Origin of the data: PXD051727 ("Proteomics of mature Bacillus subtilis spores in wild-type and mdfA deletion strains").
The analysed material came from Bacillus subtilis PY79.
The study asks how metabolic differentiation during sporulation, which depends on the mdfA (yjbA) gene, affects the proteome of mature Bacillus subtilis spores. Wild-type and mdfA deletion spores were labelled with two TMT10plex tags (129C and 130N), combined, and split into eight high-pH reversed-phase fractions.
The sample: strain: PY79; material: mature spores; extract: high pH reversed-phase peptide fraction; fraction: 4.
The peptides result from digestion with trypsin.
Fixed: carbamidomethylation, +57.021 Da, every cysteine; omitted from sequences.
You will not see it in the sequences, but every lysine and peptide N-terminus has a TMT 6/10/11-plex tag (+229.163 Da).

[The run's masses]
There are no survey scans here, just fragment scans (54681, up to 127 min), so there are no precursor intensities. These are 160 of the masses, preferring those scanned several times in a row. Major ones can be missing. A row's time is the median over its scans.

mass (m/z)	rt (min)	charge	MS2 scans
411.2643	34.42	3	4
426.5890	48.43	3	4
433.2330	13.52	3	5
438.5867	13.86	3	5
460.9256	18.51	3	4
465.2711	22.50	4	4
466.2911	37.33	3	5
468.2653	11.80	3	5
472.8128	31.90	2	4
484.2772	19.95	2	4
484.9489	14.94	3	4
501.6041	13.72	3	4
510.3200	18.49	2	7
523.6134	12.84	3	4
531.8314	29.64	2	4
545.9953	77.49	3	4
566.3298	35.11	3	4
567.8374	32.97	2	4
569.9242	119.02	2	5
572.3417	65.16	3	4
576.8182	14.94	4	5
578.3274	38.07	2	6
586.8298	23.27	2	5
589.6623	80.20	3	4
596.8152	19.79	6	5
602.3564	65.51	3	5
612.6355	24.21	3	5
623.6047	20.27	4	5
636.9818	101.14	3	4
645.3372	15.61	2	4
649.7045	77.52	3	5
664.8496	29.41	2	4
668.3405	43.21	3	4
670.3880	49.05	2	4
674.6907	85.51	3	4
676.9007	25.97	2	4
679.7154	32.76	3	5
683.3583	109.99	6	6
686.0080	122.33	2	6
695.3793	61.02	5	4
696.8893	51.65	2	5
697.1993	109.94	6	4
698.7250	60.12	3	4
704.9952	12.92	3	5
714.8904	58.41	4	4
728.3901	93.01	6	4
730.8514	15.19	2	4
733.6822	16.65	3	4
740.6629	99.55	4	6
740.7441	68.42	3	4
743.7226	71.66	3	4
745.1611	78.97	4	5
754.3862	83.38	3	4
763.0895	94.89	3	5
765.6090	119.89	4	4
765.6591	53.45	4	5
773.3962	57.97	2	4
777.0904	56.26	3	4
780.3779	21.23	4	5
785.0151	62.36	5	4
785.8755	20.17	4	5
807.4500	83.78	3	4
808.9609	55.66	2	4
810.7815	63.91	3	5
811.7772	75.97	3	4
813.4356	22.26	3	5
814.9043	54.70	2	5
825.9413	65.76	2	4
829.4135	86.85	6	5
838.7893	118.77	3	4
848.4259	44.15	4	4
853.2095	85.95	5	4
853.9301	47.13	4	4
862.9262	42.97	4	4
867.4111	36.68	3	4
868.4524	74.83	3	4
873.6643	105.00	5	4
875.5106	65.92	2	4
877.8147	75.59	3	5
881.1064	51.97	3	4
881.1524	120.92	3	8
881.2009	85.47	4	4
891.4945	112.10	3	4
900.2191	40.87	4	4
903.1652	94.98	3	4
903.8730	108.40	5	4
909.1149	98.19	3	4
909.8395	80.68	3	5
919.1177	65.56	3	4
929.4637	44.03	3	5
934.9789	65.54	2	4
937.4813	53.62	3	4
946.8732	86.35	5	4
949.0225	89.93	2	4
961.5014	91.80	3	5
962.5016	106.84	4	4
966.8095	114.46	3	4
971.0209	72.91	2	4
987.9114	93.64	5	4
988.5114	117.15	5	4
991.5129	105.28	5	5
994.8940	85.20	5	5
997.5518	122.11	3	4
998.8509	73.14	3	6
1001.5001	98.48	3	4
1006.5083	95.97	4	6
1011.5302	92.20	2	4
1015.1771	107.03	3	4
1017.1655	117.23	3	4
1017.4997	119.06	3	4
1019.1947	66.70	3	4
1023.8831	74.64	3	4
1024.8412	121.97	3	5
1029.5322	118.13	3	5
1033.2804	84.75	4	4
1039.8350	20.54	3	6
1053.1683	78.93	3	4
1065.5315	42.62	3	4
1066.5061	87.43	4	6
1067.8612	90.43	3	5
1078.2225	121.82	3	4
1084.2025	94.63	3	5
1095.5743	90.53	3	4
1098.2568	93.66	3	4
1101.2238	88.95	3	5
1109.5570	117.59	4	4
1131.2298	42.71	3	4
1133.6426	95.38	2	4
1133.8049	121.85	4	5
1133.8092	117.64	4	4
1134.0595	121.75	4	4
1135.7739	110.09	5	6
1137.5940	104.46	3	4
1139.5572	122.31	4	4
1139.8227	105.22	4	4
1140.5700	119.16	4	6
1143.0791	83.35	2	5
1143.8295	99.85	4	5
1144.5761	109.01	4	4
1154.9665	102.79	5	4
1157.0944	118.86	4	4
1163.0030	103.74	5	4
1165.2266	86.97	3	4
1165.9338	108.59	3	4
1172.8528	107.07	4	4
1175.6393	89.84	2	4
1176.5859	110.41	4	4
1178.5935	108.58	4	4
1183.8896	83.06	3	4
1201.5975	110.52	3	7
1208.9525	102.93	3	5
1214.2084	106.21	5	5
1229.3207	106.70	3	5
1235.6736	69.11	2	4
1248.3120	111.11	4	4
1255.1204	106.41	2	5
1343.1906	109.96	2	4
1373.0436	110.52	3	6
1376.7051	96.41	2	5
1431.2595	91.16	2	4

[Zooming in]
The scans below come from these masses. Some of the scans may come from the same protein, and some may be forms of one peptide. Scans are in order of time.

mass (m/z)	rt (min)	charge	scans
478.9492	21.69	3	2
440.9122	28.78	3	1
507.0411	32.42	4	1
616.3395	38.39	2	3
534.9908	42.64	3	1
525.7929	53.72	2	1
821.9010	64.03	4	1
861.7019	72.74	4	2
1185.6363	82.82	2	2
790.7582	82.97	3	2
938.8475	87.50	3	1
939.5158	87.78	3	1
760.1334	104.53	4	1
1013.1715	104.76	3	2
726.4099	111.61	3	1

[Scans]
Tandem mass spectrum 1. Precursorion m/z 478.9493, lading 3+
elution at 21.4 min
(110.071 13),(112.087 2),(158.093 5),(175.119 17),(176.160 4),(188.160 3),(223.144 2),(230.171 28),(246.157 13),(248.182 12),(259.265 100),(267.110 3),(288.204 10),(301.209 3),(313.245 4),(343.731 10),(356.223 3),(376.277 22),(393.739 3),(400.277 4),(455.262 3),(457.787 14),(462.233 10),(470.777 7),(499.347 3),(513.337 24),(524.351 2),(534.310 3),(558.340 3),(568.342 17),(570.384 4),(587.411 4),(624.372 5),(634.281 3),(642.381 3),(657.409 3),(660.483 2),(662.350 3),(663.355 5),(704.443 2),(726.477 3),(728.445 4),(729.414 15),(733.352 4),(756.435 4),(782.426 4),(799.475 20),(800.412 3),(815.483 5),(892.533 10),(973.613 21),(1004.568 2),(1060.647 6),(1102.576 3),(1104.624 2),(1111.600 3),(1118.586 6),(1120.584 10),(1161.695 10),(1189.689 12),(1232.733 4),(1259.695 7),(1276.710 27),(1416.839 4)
Fragment matches: [(112.087, "imm R-NH3"), (158.093, "y1-NH3"), (175.119, "y1"), (230.171, "tag ion"), (246.157, "y2"), (462.233, "y4"), (634.281, "y6"), (660.483, "a2"), (973.613, "b5"), (1060.647, "b6"), (1104.624, "y8"), (1161.695, "a7"), (1189.689, "b7")]
Candidate sequences: {"TKLGN(deam)SEAR": "high"}
Source protein: DNA gyrase subunit B (gyrB, P05652)

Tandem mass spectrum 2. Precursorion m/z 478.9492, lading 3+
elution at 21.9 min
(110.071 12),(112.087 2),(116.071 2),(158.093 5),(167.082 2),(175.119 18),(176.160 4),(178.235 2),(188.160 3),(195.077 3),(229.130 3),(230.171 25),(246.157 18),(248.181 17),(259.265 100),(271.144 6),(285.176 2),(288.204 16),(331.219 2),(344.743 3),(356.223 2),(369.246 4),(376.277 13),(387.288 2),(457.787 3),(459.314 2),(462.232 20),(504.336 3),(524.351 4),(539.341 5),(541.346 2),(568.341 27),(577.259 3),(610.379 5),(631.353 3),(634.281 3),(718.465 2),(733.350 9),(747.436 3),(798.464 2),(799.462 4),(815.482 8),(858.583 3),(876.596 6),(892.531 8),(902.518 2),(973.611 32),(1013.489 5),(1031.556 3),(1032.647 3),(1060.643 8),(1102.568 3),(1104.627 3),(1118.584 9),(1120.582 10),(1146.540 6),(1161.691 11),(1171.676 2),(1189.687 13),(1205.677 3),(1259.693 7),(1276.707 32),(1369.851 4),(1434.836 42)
Same precursor as scan 1. Shared peaks include scan 1's b5, b6, b7, y1, y2, y4, y6 and y8.
Fragment matches: [(112.087, "imm R-NH3"), (158.093, "y1-NH3"), (175.119, "y1"), (229.130, "y2-NH3"), (230.171, "tag ion"), (246.157, "y2"), (331.219, "b1"), (344.743, "b2 2+"), (462.232, "y4"), (577.259, "y5"), (634.281, "y6"), (858.583, "b4"), (973.611, "b5"), (1032.647, "a6"), (1060.643, "b6"), (1104.627, "y8"), (1161.691, "a7"), (1171.676, "b7-H2O"), (1189.687, "b7"), (1434.836, "precursor")]
Candidate sequences: {"TKLGN(deam)SEAR": "high"}
Source protein: DNA gyrase subunit B (gyrB, P05652)

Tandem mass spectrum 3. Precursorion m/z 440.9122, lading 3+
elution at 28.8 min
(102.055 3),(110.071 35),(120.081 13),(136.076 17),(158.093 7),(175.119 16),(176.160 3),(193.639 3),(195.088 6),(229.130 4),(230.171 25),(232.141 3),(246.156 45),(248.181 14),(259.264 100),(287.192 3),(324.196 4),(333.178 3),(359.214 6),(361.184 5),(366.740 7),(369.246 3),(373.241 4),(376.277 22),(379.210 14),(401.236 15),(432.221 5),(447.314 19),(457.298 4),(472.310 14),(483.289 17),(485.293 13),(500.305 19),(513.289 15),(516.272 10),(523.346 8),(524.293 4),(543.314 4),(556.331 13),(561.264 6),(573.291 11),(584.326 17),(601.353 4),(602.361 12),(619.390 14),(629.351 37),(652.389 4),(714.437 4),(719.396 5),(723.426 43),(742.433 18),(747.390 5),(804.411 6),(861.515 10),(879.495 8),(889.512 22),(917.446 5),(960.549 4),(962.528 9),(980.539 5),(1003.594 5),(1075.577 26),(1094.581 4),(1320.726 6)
Fragment matches: [(102.055, "imm E"), (120.081, "imm F"), (158.093, "y1-NH3"), (175.119, "y1"), (193.639, "b1 2+"), (229.130, "y2-NH3"), (230.171, "tag ion"), (246.156, "y2"), (324.196, "b3 2+"), (361.184, "y3"), (432.221, "y4"), (483.289, "b2-NH3"), (561.264, "y5"), (619.390, "a3"), (861.515, "a5"), (889.512, "b5"), (917.446, "y8-H2O"), (960.549, "b6"), (1075.577, "b7"), (1320.726, "precursor")]
Candidate sequences: {"RNFIEAN(deam)AR": "high"}
Source protein: DNA gyrase subunit B (gyrB, P05652)

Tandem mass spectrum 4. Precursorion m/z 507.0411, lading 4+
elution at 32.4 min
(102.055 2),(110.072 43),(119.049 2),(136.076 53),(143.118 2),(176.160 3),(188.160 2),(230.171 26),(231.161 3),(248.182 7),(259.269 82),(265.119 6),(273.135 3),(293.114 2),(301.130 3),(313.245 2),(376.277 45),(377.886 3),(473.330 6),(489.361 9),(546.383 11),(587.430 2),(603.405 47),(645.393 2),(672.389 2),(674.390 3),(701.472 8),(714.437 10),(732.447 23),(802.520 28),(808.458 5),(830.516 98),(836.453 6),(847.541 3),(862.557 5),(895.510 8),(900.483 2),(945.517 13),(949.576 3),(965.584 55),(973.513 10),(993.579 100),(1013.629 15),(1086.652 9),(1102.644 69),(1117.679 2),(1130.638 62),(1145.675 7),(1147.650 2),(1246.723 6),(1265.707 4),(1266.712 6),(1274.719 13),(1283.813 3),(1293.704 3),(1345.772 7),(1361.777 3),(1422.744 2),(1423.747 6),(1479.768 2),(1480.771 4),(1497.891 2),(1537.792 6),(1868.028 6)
Fragment matches: [(102.055, "imm E"), (110.072, "imm H"), (136.076, "imm Y"), (230.171, "tag ion"), (265.119, "EY-CO internal"), (273.135, "YH-CO internal"), (293.114, "EY internal"), (301.130, "YH internal"), (376.277, "y1"), (489.361, "y2"), (546.383, "y3"), (587.430, "b1"), (603.405, "y4"), (701.472, "b2"), (714.437, "y5-H2O"), (732.447, "y5"), (802.520, "a3"), (830.516, "b3"), (895.510, "y6"), (965.584, "a4"), (993.579, "b4"), (1102.644, "a5"), (1130.638, "b5"), (1265.707, "a6"), (1293.704, "b6"), (1422.744, "b7"), (1479.768, "b8"), (1480.771, "b8 iso1")]
Candidate sequences: {"KNEYHYEGGIK": "high"}
Source protein: DNA gyrase subunit B (gyrB, P05652)

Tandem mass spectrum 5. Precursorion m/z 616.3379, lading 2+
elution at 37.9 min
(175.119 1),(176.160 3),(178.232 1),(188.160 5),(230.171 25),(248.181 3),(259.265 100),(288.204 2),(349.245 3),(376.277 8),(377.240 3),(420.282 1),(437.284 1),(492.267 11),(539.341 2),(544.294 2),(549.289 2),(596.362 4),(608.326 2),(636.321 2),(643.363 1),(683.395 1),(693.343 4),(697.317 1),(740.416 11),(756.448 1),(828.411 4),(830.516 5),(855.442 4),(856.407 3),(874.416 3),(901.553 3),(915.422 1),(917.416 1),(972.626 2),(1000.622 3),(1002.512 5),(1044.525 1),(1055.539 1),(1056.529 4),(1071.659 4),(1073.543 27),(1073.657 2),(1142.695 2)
Fragment matches: [(230.171, "tag ion"), (349.245, "a1"), (376.277, "y1"), (377.240, "b1"), (492.267, "b2"), (539.341, "y2"), (549.289, "b3"), (596.362, "y3"), (608.326, "a4"), (636.321, "b4"), (683.395, "y4"), (693.343, "b5"), (740.416, "y5"), (828.411, "a6"), (855.442, "y6"), (856.407, "b6")]
Candidate sequences: {"FDGSGYK": "high"}
Source protein: DNA gyrase subunit B (gyrB, P05652)

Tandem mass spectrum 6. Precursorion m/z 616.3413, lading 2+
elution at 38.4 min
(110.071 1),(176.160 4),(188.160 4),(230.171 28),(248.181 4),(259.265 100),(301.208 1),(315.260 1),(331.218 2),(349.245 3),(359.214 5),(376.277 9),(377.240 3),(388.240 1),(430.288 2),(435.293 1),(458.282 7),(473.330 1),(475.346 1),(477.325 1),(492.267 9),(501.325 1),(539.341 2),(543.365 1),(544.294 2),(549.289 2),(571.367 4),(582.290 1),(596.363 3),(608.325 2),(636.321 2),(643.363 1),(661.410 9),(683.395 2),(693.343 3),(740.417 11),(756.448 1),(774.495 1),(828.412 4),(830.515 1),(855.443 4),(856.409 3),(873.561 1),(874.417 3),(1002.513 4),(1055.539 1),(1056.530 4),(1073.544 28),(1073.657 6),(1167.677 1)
Same precursor as scan 5. The peaks in common include scan 5's b5, b6, y1, y2, y3, y4, y5 and y6.
Fragment matches: [(230.171, "tag ion"), (349.245, "a1"), (376.277, "y1"), (377.240, "b1"), (492.267, "b2"), (539.341, "y2"), (549.289, "b3"), (596.363, "y3"), (608.325, "a4"), (636.321, "b4"), (683.395, "y4"), (693.343, "b5"), (740.417, "y5"), (828.412, "a6"), (855.443, "y6"), (856.409, "b6")]
Candidate sequences: {"FDGSGYK": "high"}
Source protein: DNA gyrase subunit B (gyrB, P05652)

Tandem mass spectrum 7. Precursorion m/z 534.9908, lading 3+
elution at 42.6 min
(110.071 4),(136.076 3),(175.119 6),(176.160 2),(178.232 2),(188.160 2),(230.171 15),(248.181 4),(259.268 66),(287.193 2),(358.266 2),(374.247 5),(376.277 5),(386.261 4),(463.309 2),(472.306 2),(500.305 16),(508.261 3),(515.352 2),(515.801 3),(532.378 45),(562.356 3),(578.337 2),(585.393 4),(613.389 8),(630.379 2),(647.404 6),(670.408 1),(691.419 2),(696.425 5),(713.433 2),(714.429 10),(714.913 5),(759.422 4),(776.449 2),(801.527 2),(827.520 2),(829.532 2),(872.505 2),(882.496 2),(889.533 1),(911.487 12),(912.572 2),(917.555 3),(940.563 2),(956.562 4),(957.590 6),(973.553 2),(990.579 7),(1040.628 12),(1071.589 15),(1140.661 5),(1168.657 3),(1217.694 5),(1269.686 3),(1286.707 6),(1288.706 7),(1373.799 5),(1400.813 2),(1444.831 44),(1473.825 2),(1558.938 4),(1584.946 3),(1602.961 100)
Fragment matches: [(175.119, "y1"), (230.171, "tag ion"), (287.193, "b1"), (358.266, "a2"), (386.261, "b2"), (472.306, "a3"), (500.305, "b3"), (515.352, "y2-NH3"), (532.378, "y2"), (585.393, "a4"), (613.389, "b4"), (630.379, "y3-NH3"), (647.404, "y3"), (696.425, "b5-H2O"), (714.429, "b5"), (759.422, "y4-NH3"), (776.449, "y4"), (827.520, "b6"), (872.505, "y5-NH3"), (889.533, "y5"), (956.562, "b7"), (973.553, "y6-NH3"), (990.579, "y6"), (1071.589, "b8"), (1602.961, "precursor")]
Candidate sequences: {"GVNITIEDKR": "high"}
Source protein: DNA gyrase subunit B (gyrB, P05652)

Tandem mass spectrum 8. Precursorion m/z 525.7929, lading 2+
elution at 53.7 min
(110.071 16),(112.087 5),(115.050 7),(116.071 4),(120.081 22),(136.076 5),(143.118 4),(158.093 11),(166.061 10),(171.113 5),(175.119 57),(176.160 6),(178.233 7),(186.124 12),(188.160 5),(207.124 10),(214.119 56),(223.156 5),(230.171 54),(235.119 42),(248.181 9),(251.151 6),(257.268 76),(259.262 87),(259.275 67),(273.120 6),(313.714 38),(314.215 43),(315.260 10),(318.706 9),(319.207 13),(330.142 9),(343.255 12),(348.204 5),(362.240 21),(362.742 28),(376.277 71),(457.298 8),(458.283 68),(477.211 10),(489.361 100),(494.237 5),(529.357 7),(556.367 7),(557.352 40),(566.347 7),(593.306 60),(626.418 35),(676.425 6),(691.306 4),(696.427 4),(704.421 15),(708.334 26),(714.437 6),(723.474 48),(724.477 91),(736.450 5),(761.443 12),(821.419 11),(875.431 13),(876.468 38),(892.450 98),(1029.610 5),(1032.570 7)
Fragment matches: [(112.087, "imm R-NH3"), (120.081, "imm F"), (158.093, "y1-NH3"), (175.119, "y1"), (230.171, "tag ion"), (273.120, "y2-NH3"), (315.260, "a1"), (330.142, "y3-NH3"), (343.255, "b1"), (458.283, "b2"), (477.211, "y4-NH3"), (494.237, "y4"), (529.357, "a3"), (557.352, "b3"), (593.306, "y5"), (676.425, "a4"), (691.306, "y6-NH3"), (704.421, "b4"), (708.334, "y6"), (761.443, "b5"), (876.468, "b6")]
Candidate sequences: {"IDVFGDR": "high"}
Source protein: RNA 2',3'-cyclic phosphodiesterase (ytlP, O34570)

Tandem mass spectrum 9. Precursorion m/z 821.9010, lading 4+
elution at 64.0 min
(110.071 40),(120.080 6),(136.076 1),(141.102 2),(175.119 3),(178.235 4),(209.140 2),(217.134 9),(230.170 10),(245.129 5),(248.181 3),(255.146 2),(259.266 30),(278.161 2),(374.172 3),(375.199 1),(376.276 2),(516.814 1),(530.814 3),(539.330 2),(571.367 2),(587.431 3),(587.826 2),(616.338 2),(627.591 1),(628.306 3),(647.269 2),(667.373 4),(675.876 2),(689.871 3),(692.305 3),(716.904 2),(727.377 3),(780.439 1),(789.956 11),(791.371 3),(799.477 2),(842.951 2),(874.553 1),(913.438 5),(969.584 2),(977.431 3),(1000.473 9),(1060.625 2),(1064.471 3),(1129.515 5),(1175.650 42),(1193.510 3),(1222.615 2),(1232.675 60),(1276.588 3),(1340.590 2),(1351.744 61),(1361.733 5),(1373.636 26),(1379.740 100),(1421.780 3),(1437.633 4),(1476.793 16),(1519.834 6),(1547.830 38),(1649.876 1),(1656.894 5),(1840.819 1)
Fragment matches: [(110.071, "imm H"), (120.080, "imm F"), (175.119, "y1"), (217.134, "FP-CO internal"), (230.170, "tag ion"), (245.129, "FP internal"), (374.172, "PFE internal"), (375.199, "y3"), (530.814, "b5 2+"), (587.431, "b1"), (647.269, "PFESGE internal"), (692.305, "y6-CH4SO"), (791.371, "y7-CH4SO"), (842.951, "b11 2+"), (874.553, "b3"), (1060.625, "b5"), (1064.471, "y10-CH4SO"), (1175.650, "b6"), (1193.510, "y11-CH4SO"), (1232.675, "b7"), (1340.590, "y24-H2O 2+"), (1351.744, "a8"), (1361.733, "b8-H2O"), (1379.740, "b8"), (1437.633, "y13-CH4SO"), (1476.793, "b9"), (1519.834, "a10"), (1547.830, "b10")]
Candidate sequences: {"KWTGEDGFPAHVPFESGEVSM(ox)M(ox)AER": "fairly high"}
Source protein: RNA 2',3'-cyclic phosphodiesterase (ytlP, O34570)

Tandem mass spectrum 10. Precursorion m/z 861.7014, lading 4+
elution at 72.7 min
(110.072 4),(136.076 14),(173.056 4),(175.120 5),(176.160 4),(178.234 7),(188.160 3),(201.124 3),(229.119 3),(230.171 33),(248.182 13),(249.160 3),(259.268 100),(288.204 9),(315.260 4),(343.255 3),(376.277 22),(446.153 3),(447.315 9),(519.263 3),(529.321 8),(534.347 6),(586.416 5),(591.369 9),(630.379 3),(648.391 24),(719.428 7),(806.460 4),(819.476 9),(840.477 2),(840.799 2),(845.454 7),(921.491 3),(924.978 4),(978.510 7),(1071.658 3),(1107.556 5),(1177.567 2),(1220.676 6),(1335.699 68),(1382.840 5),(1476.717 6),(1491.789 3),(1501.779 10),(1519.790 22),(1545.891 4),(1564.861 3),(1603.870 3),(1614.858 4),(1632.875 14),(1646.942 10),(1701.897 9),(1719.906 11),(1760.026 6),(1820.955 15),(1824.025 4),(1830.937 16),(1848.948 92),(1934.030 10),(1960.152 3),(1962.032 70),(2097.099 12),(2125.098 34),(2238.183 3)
Fragment matches: [(136.076, "imm Y"), (173.056, "GD internal"), (201.124, "SI internal"), (229.119, "VE internal"), (230.171, "tag ion"), (315.260, "a1"), (343.255, "b1"), (376.277, "y1"), (447.315, "y2"), (529.321, "b3"), (534.347, "y3"), (591.369, "y4"), (630.379, "y5-H2O"), (648.391, "y5"), (719.428, "y6"), (806.460, "y7"), (921.491, "y8"), (924.978, "b13 2+"), (978.510, "y9"), (1107.556, "y10"), (1220.676, "b7"), (1335.699, "b8"), (1491.789, "a10"), (1501.779, "b10-H2O"), (1519.790, "b10"), (1614.858, "b11-H2O"), (1632.875, "b11"), (1701.897, "b12-H2O"), (1719.906, "b12"), (1820.955, "a13"), (1830.937, "b13-H2O"), (1848.948, "b13"), (1934.030, "a14"), (1962.032, "b14"), (2097.099, "a15"), (2125.098, "b15"), (2238.183, "b16")]
Candidate sequences: {"LADCSSKDPSISELYIVEGDSAGGSAK": "high"}
Source protein: DNA gyrase subunit B (gyrB, P05652)

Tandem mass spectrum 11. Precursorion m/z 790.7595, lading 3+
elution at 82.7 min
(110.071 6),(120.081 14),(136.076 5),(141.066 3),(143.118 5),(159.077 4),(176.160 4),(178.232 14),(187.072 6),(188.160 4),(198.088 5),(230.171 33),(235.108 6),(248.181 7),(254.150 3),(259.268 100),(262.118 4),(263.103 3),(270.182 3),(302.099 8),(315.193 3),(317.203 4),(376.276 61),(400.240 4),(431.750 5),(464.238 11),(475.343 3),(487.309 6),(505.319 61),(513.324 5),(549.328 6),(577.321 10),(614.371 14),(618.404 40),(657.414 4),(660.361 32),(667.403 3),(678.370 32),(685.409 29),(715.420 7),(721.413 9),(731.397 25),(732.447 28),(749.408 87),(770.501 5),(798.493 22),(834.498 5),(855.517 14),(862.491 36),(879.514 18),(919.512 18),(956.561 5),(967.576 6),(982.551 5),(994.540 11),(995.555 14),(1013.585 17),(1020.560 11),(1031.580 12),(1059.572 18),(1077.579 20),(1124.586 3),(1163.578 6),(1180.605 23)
Fragment matches: [(120.081, "imm F"), (141.066, "GT-H2O internal"), (159.077, "GT internal"), (187.072, "GE internal"), (230.171, "tag ion"), (235.108, "DF-CO internal"), (262.118, "FN internal"), (263.103, "DF internal"), (302.099, "GED internal"), (317.203, "b1"), (376.276, "y1"), (400.240, "b2-CH4SO"), (431.750, "y5-NH3 2+"), (464.238, "b2"), (487.309, "y2-H2O"), (505.319, "y2"), (513.324, "b3-CH4SO"), (549.328, "a3"), (577.321, "b3"), (614.371, "b4-CH4SO"), (618.404, "y3"), (660.361, "b4-H2O"), (678.370, "b4"), (685.409, "b5-CH4SO"), (715.420, "y4-NH3"), (721.413, "a5"), (731.397, "b5-H2O"), (732.447, "y4"), (749.408, "b5"), (798.493, "b6-CH4SO"), (834.498, "a6"), (855.517, "b7-CH4SO"), (862.491, "b6"), (879.514, "y5"), (919.512, "b7"), (956.561, "b8-CH4SO"), (994.540, "y6"), (1013.585, "b9-CH4SO"), (1020.560, "b8"), (1059.572, "b9-H2O"), (1077.579, "b9"), (1163.578, "y8-NH3"), (1180.605, "y8")]
Candidate sequences: {"SM(ox)ITALGTGIGEDFNLEK": "high"}
Source protein: DNA gyrase subunit B (gyrB, P05652)

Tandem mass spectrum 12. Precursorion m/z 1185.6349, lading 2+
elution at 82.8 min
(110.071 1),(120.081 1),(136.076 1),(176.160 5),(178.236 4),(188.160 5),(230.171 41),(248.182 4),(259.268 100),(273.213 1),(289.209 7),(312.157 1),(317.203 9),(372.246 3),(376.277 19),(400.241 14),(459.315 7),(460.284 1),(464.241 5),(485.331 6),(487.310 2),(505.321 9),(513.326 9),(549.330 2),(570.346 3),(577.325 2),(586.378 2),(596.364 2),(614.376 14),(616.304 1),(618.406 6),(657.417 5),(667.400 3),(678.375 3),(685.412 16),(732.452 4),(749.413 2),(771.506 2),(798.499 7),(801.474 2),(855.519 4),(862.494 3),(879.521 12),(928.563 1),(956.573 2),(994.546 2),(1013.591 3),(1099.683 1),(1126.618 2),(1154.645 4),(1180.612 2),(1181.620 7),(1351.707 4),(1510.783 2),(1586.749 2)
Same neutral mass as scan 11, at another charge and at about the same time. Shared peaks include that scan's b6, y1, y2, y3, y4, y5, y6 and y8.
Fragment matches: [(120.081, "imm F"), (230.171, "tag ion"), (289.209, "a1"), (317.203, "b1"), (376.277, "y1"), (400.241, "b2-CH4SO"), (464.241, "b2"), (487.310, "y2-H2O"), (505.321, "y2"), (513.326, "b3-CH4SO"), (549.330, "a3"), (577.325, "b3"), (614.376, "b4-CH4SO"), (618.406, "y3"), (678.375, "b4"), (685.412, "b5-CH4SO"), (732.452, "y4"), (749.413, "b5"), (798.499, "b6-CH4SO"), (855.519, "b7-CH4SO"), (862.494, "b6"), (879.521, "y5"), (956.573, "b8-CH4SO"), (994.546, "y6"), (1013.591, "b9-CH4SO"), (1180.612, "y8")]
Candidate sequences: {"SM(ox)ITALGTGIGEDFNLEK": "high"}
Source protein: DNA gyrase subunit B (gyrB, P05652)

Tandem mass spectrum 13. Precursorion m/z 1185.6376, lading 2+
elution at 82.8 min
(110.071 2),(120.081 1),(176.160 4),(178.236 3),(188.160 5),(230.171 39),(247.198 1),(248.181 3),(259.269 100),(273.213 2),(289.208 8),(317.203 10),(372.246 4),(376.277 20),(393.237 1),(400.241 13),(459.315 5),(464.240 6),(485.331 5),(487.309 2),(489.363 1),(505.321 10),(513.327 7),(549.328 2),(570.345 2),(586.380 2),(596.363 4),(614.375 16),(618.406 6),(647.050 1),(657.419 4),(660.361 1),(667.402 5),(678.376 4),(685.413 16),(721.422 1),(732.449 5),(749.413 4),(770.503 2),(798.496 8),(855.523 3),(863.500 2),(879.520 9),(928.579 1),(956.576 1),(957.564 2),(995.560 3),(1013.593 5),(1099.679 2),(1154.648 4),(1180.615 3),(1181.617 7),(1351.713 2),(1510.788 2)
The same neutral mass as scan 11, in a different charge state and at about the same time. Recurring here: scan 11's b4, b5, y1, y2, y3, y4, y5 and y8.
Fragment matches: [(120.081, "imm F"), (230.171, "tag ion"), (289.208, "a1"), (317.203, "b1"), (376.277, "y1"), (400.241, "b2-CH4SO"), (464.240, "b2"), (487.309, "y2-H2O"), (505.321, "y2"), (513.327, "b3-CH4SO"), (549.328, "a3"), (614.375, "b4-CH4SO"), (618.406, "y3"), (660.361, "b4-H2O"), (678.376, "b4"), (685.413, "b5-CH4SO"), (732.449, "y4"), (749.413, "b5"), (798.496, "b6-CH4SO"), (855.523, "b7-CH4SO"), (879.520, "y5"), (1013.593, "b9-CH4SO"), (1180.615, "y8")]
Candidate sequences: {"SM(ox)ITALGTGIGEDFNLEK": "high"}
Source protein: DNA gyrase subunit B (gyrB, P05652)

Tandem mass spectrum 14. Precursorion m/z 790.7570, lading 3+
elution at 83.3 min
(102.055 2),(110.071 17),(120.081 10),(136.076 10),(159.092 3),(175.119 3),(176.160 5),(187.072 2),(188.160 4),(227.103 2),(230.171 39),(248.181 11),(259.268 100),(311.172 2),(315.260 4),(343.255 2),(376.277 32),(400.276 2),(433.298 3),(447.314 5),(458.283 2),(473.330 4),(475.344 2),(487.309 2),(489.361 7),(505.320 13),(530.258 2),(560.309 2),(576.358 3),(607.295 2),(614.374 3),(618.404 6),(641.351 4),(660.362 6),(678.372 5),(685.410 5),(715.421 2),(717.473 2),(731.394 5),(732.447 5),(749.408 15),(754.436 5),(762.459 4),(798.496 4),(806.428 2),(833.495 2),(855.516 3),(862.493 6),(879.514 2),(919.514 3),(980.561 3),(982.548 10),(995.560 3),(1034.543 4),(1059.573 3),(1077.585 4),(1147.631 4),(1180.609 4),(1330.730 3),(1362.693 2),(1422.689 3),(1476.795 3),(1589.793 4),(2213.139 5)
The same neutral mass as scan 12, at another charge and at about the same time. Recurring here: that scan's b5, b6, y1, y2, y3, y4, y5 and y8.
Fragment matches: [(102.055, "imm E"), (120.081, "imm F"), (230.171, "tag ion"), (376.277, "y1"), (487.309, "y2-H2O"), (505.320, "y2"), (614.374, "b4-CH4SO"), (618.404, "y3"), (660.362, "b4-H2O"), (678.372, "b4"), (685.410, "b5-CH4SO"), (715.421, "y4-NH3"), (731.394, "b5-H2O"), (732.447, "y4"), (749.408, "b5"), (798.496, "b6-CH4SO"), (855.516, "b7-CH4SO"), (862.493, "b6"), (879.514, "y5"), (919.514, "b7"), (1059.573, "b9-H2O"), (1077.585, "b9"), (1180.609, "y8")]
Candidate sequences: {"SM(ox)ITALGTGIGEDFNLEK": "high"}
Source protein: DNA gyrase subunit B (gyrB, P05652)

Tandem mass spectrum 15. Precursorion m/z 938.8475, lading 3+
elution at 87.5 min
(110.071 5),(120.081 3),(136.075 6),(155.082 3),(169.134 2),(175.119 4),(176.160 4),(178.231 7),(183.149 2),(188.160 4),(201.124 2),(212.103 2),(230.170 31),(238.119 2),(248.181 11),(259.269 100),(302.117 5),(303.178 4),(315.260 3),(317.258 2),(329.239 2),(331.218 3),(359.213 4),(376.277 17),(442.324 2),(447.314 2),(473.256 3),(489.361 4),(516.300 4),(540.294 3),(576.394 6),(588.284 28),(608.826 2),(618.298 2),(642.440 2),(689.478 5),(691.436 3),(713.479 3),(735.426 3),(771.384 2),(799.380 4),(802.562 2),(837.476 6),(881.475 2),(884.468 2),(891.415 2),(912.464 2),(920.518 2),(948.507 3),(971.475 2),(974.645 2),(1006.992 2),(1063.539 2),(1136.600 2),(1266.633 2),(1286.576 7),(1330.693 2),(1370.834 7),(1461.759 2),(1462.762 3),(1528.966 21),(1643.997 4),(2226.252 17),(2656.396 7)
Fragment matches: [(230.170, "tag ion"), (331.218, "a1"), (359.213, "b1"), (376.277, "y1"), (473.256, "b2"), (489.361, "y2"), (576.394, "y3"), (588.284, "b3"), (689.478, "y4"), (771.384, "a5"), (799.380, "b5"), (802.562, "y5"), (884.468, "a6"), (912.464, "b6"), (971.475, "b16 2+"), (974.645, "y7"), (1006.992, "b17 2+"), (1063.539, "b18 2+"), (1286.576, "b10"), (1528.966, "y12"), (1643.997, "y13")]
Candidate sequences: {"ENDPNLSGDDVREGLTAIISIK": "high"}
Source protein: DNA gyrase subunit B (gyrB, P05652)

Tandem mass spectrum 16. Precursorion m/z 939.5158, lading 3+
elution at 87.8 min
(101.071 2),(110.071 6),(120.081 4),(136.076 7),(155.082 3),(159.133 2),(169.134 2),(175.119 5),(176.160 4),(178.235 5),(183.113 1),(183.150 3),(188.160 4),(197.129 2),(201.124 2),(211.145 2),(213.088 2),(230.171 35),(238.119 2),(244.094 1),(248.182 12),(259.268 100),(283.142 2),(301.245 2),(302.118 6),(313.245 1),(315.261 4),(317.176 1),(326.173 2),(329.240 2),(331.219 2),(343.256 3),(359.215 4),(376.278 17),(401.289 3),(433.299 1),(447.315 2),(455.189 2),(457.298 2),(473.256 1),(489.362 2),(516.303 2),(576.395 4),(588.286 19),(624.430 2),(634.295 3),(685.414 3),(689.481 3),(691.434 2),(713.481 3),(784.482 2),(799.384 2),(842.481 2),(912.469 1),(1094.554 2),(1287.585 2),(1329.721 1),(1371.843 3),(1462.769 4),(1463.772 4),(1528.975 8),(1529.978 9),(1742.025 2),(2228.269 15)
Fragment matches: [(230.171, "tag ion"), (331.219, "a1"), (359.215, "b1"), (376.278, "y1"), (473.256, "b2"), (489.362, "y2"), (576.395, "y3"), (588.286, "b3"), (689.481, "y4"), (799.384, "b5"), (912.469, "b6"), (1528.975, "y12"), (1529.978, "y12 iso1")]
Candidate sequences: {"ENDPNLSGDDVREGLTAIISIK as its M+2 isotope": "fairly high"}
Source protein: DNA gyrase subunit B (gyrB, P05652)

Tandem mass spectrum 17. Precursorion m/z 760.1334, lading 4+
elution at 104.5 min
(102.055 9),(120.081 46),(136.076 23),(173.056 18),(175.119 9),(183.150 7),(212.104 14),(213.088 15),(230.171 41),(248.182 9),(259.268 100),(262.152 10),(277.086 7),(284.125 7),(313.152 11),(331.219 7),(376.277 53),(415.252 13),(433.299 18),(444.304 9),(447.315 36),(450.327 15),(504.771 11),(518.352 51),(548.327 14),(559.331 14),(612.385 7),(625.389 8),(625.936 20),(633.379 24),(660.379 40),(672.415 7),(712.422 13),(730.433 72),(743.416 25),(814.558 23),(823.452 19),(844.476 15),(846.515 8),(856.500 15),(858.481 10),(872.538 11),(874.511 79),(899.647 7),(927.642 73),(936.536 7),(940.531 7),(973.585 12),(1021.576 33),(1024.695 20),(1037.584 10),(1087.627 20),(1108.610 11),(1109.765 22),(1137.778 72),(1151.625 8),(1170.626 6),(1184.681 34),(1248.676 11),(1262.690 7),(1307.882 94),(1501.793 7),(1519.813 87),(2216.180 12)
Fragment matches: [(102.055, "imm E"), (120.081, "imm F"), (230.171, "tag ion"), (284.125, "PDA internal"), (331.219, "b1"), (376.277, "y1"), (444.304, "b2"), (447.315, "y2"), (518.352, "y3"), (633.379, "y4"), (660.379, "b4"), (712.422, "y5-H2O"), (730.433, "y5"), (743.416, "b5-H2O"), (844.476, "y6"), (846.515, "a6"), (856.500, "b6-H2O"), (874.511, "b6"), (1021.576, "b7"), (1108.610, "b8"), (1262.690, "b10-H2O")]
Candidate sequences: {"TITDTLFSTAM(ox)ETFM(ox)LENPDAAK": "high"}
Source protein: DNA gyrase subunit B (gyrB, P05652)

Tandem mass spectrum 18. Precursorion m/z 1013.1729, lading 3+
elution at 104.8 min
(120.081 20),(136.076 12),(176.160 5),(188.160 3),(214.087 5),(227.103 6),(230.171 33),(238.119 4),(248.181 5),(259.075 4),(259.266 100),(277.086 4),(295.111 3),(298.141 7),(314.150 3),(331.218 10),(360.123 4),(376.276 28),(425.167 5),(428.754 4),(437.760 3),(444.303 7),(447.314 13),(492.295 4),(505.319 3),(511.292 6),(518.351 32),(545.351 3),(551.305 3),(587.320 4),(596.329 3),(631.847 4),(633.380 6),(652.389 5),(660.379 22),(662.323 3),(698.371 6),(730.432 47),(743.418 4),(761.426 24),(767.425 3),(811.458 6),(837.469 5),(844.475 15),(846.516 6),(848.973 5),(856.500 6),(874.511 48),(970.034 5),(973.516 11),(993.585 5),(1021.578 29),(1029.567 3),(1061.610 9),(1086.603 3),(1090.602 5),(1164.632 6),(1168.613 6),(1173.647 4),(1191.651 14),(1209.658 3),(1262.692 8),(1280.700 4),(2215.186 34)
Same neutral mass as scan 17, in a different charge state and at about the same time. Shared peaks include that scan's b6, b7, y1, y2, y3, y4, y5 and y6.
Fragment matches: [(120.081, "imm F"), (230.171, "tag ion"), (259.075, "M(ox)E-H2O internal"), (277.086, "M(ox)E internal"), (295.111, "FM(ox) internal"), (331.218, "b1"), (376.276, "y1"), (444.303, "b2"), (447.314, "y2"), (518.351, "y3"), (545.351, "b3"), (633.380, "y4"), (660.379, "b4"), (730.432, "y5"), (743.418, "b5-H2O"), (761.426, "b5"), (844.475, "y6"), (846.516, "a6"), (856.500, "b6-H2O"), (874.511, "b6"), (973.516, "y7"), (993.585, "a7"), (1021.578, "b7"), (1086.603, "y8"), (1090.602, "b8-H2O"), (1191.651, "b9-H2O"), (1209.658, "b9"), (1262.692, "b10-H2O"), (1280.700, "b10")]
Candidate sequences: {"TITDTLFSTAM(ox)ETFM(ox)LENPDAAK": "high"}
Source protein: DNA gyrase subunit B (gyrB, P05652)
Probably co-isolated: TGYFLLEDGNKIEFELYPEAAPGTVANFEK, 4+, precursor 1013.29. Ions: y2 505.319, b3 551.305, y3 652.389, b4 698.371, b5 811.458, y5 837.469, b8 1168.613, b15 2215.186

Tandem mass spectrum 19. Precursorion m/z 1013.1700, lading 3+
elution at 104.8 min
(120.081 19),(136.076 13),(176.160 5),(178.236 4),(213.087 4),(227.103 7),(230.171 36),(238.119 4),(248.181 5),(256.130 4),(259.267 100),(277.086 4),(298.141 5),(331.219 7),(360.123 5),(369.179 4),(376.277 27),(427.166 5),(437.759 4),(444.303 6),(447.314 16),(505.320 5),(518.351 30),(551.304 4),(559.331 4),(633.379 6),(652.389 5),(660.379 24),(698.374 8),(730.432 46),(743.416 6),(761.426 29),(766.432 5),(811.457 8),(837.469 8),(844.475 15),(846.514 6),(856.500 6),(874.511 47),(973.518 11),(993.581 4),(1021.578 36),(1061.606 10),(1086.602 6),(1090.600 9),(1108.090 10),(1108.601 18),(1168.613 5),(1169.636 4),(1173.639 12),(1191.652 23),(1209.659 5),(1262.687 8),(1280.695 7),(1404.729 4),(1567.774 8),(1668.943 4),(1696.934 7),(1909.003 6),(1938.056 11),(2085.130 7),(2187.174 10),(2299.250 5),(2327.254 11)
The same precursor as scan 18 and at about the same time. Shared peaks include that scan's y1, y2, y3, y4, y5, y6, y7 and y8.
Fragment matches: [(120.081, "imm F"), (213.087, "PD internal"), (230.171, "tag ion"), (277.086, "M(ox)E internal"), (331.219, "b1"), (376.277, "y1"), (444.303, "b2"), (447.314, "y2"), (518.351, "y3"), (633.379, "y4"), (660.379, "b4"), (730.432, "y5"), (743.416, "b5-H2O"), (761.426, "b5"), (844.475, "y6"), (846.514, "a6"), (856.500, "b6-H2O"), (874.511, "b6"), (973.518, "y7"), (993.581, "a7"), (1021.578, "b7"), (1086.602, "y8"), (1090.600, "b8-H2O"), (1169.636, "y9-CH4SO"), (1191.652, "b9-H2O"), (1209.659, "b9"), (1262.687, "b10-H2O"), (1280.695, "b10")]
Candidate sequences: {"TITDTLFSTAM(ox)ETFM(ox)LENPDAAK": "fairly high"}
Source protein: DNA gyrase subunit B (gyrB, P05652)
Probably co-isolated: TGYFLLEDGNKIEFELYPEAAPGTVANFEK, 4+, precursor 1013.29. Ions: y2 505.320, b3 551.304, y3 652.389, b4 698.374, y4 766.432, b5 811.457, y5 837.469, b8 1168.613, b11 1696.934

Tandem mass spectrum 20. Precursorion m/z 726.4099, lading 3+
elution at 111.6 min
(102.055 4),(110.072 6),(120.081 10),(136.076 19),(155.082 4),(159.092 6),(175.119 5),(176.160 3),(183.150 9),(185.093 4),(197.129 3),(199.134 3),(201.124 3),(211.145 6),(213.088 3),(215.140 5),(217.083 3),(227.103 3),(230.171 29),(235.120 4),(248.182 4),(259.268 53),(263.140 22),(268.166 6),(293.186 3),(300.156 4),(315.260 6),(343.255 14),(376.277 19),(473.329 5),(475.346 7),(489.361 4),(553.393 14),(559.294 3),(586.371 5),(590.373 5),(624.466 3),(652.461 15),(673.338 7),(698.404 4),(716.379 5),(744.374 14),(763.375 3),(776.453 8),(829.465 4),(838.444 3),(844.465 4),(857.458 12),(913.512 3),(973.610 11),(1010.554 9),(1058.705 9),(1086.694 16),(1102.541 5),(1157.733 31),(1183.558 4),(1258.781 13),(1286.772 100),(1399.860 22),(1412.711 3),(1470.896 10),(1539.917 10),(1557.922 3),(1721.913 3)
Fragment matches: [(102.055, "imm E"), (120.081, "imm F"), (230.171, "tag ion"), (263.140, "y2"), (300.156, "LEG internal"), (973.610, "b5"), (1058.705, "a6"), (1086.694, "b6"), (1157.733, "b7"), (1258.781, "a8"), (1286.772, "b8"), (1399.860, "b9"), (1470.896, "b10"), (1539.917, "b11-H2O"), (1557.922, "b11")]
Candidate sequences: {"KLEGSLAEIASEIDPF": "fairly high", "LKEGSLAEIASEIDPF": "very low"}
Source protein: RNA 2',3'-cyclic phosphodiesterase (ytlP, O34570)

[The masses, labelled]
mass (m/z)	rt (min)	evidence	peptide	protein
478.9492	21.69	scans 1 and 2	TKLGN(deam)SEAR	gyrB
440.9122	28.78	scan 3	RNFIEAN(deam)AR	gyrB
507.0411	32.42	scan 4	KNEYHYEGGIK	gyrB
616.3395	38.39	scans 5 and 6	FDGSGYK	gyrB
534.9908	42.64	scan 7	GVNITIEDKR	gyrB
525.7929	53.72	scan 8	IDVFGDR	ytlP
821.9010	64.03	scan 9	KWTGEDGFPAHVPFESGEVSM(ox)M(ox)AER	ytlP
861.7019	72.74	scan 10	LADCSSKDPSISELYIVEGDSAGGSAK	gyrB
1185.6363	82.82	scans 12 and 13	SM(ox)ITALGTGIGEDFNLEK	gyrB
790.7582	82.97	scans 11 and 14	SM(ox)ITALGTGIGEDFNLEK	gyrB
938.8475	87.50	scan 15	ENDPNLSGDDVREGLTAIISIK	gyrB
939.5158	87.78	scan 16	ENDPNLSGDDVREGLTAIISIK as its M+2 isotope	gyrB
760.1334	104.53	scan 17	TITDTLFSTAM(ox)ETFM(ox)LENPDAAK	gyrB
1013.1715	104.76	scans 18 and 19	TITDTLFSTAM(ox)ETFM(ox)LENPDAAK	gyrB
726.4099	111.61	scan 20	KLEGSLAEIASEIDPF	ytlP

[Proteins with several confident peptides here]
- Scans 1, 2, 3, 4, 5, 6, 7, 10, 11, 12, 13, 14, 15, 16, 17, 18 and 19: 9 peptides of DNA gyrase subunit B (gyrB, P05652). These scans cover residues 106-112, 202-211, 217-227, 309-330, 342-373, 411-437, 473-490 and 623-631 of its 638 residues.
- Scans 8, 9 and 20: 3 peptides of RNA 2',3'-cyclic phosphodiesterase (ytlP, O34570). These scans cover residues 60-75, 82-88 and 136-160 of its 183 residues.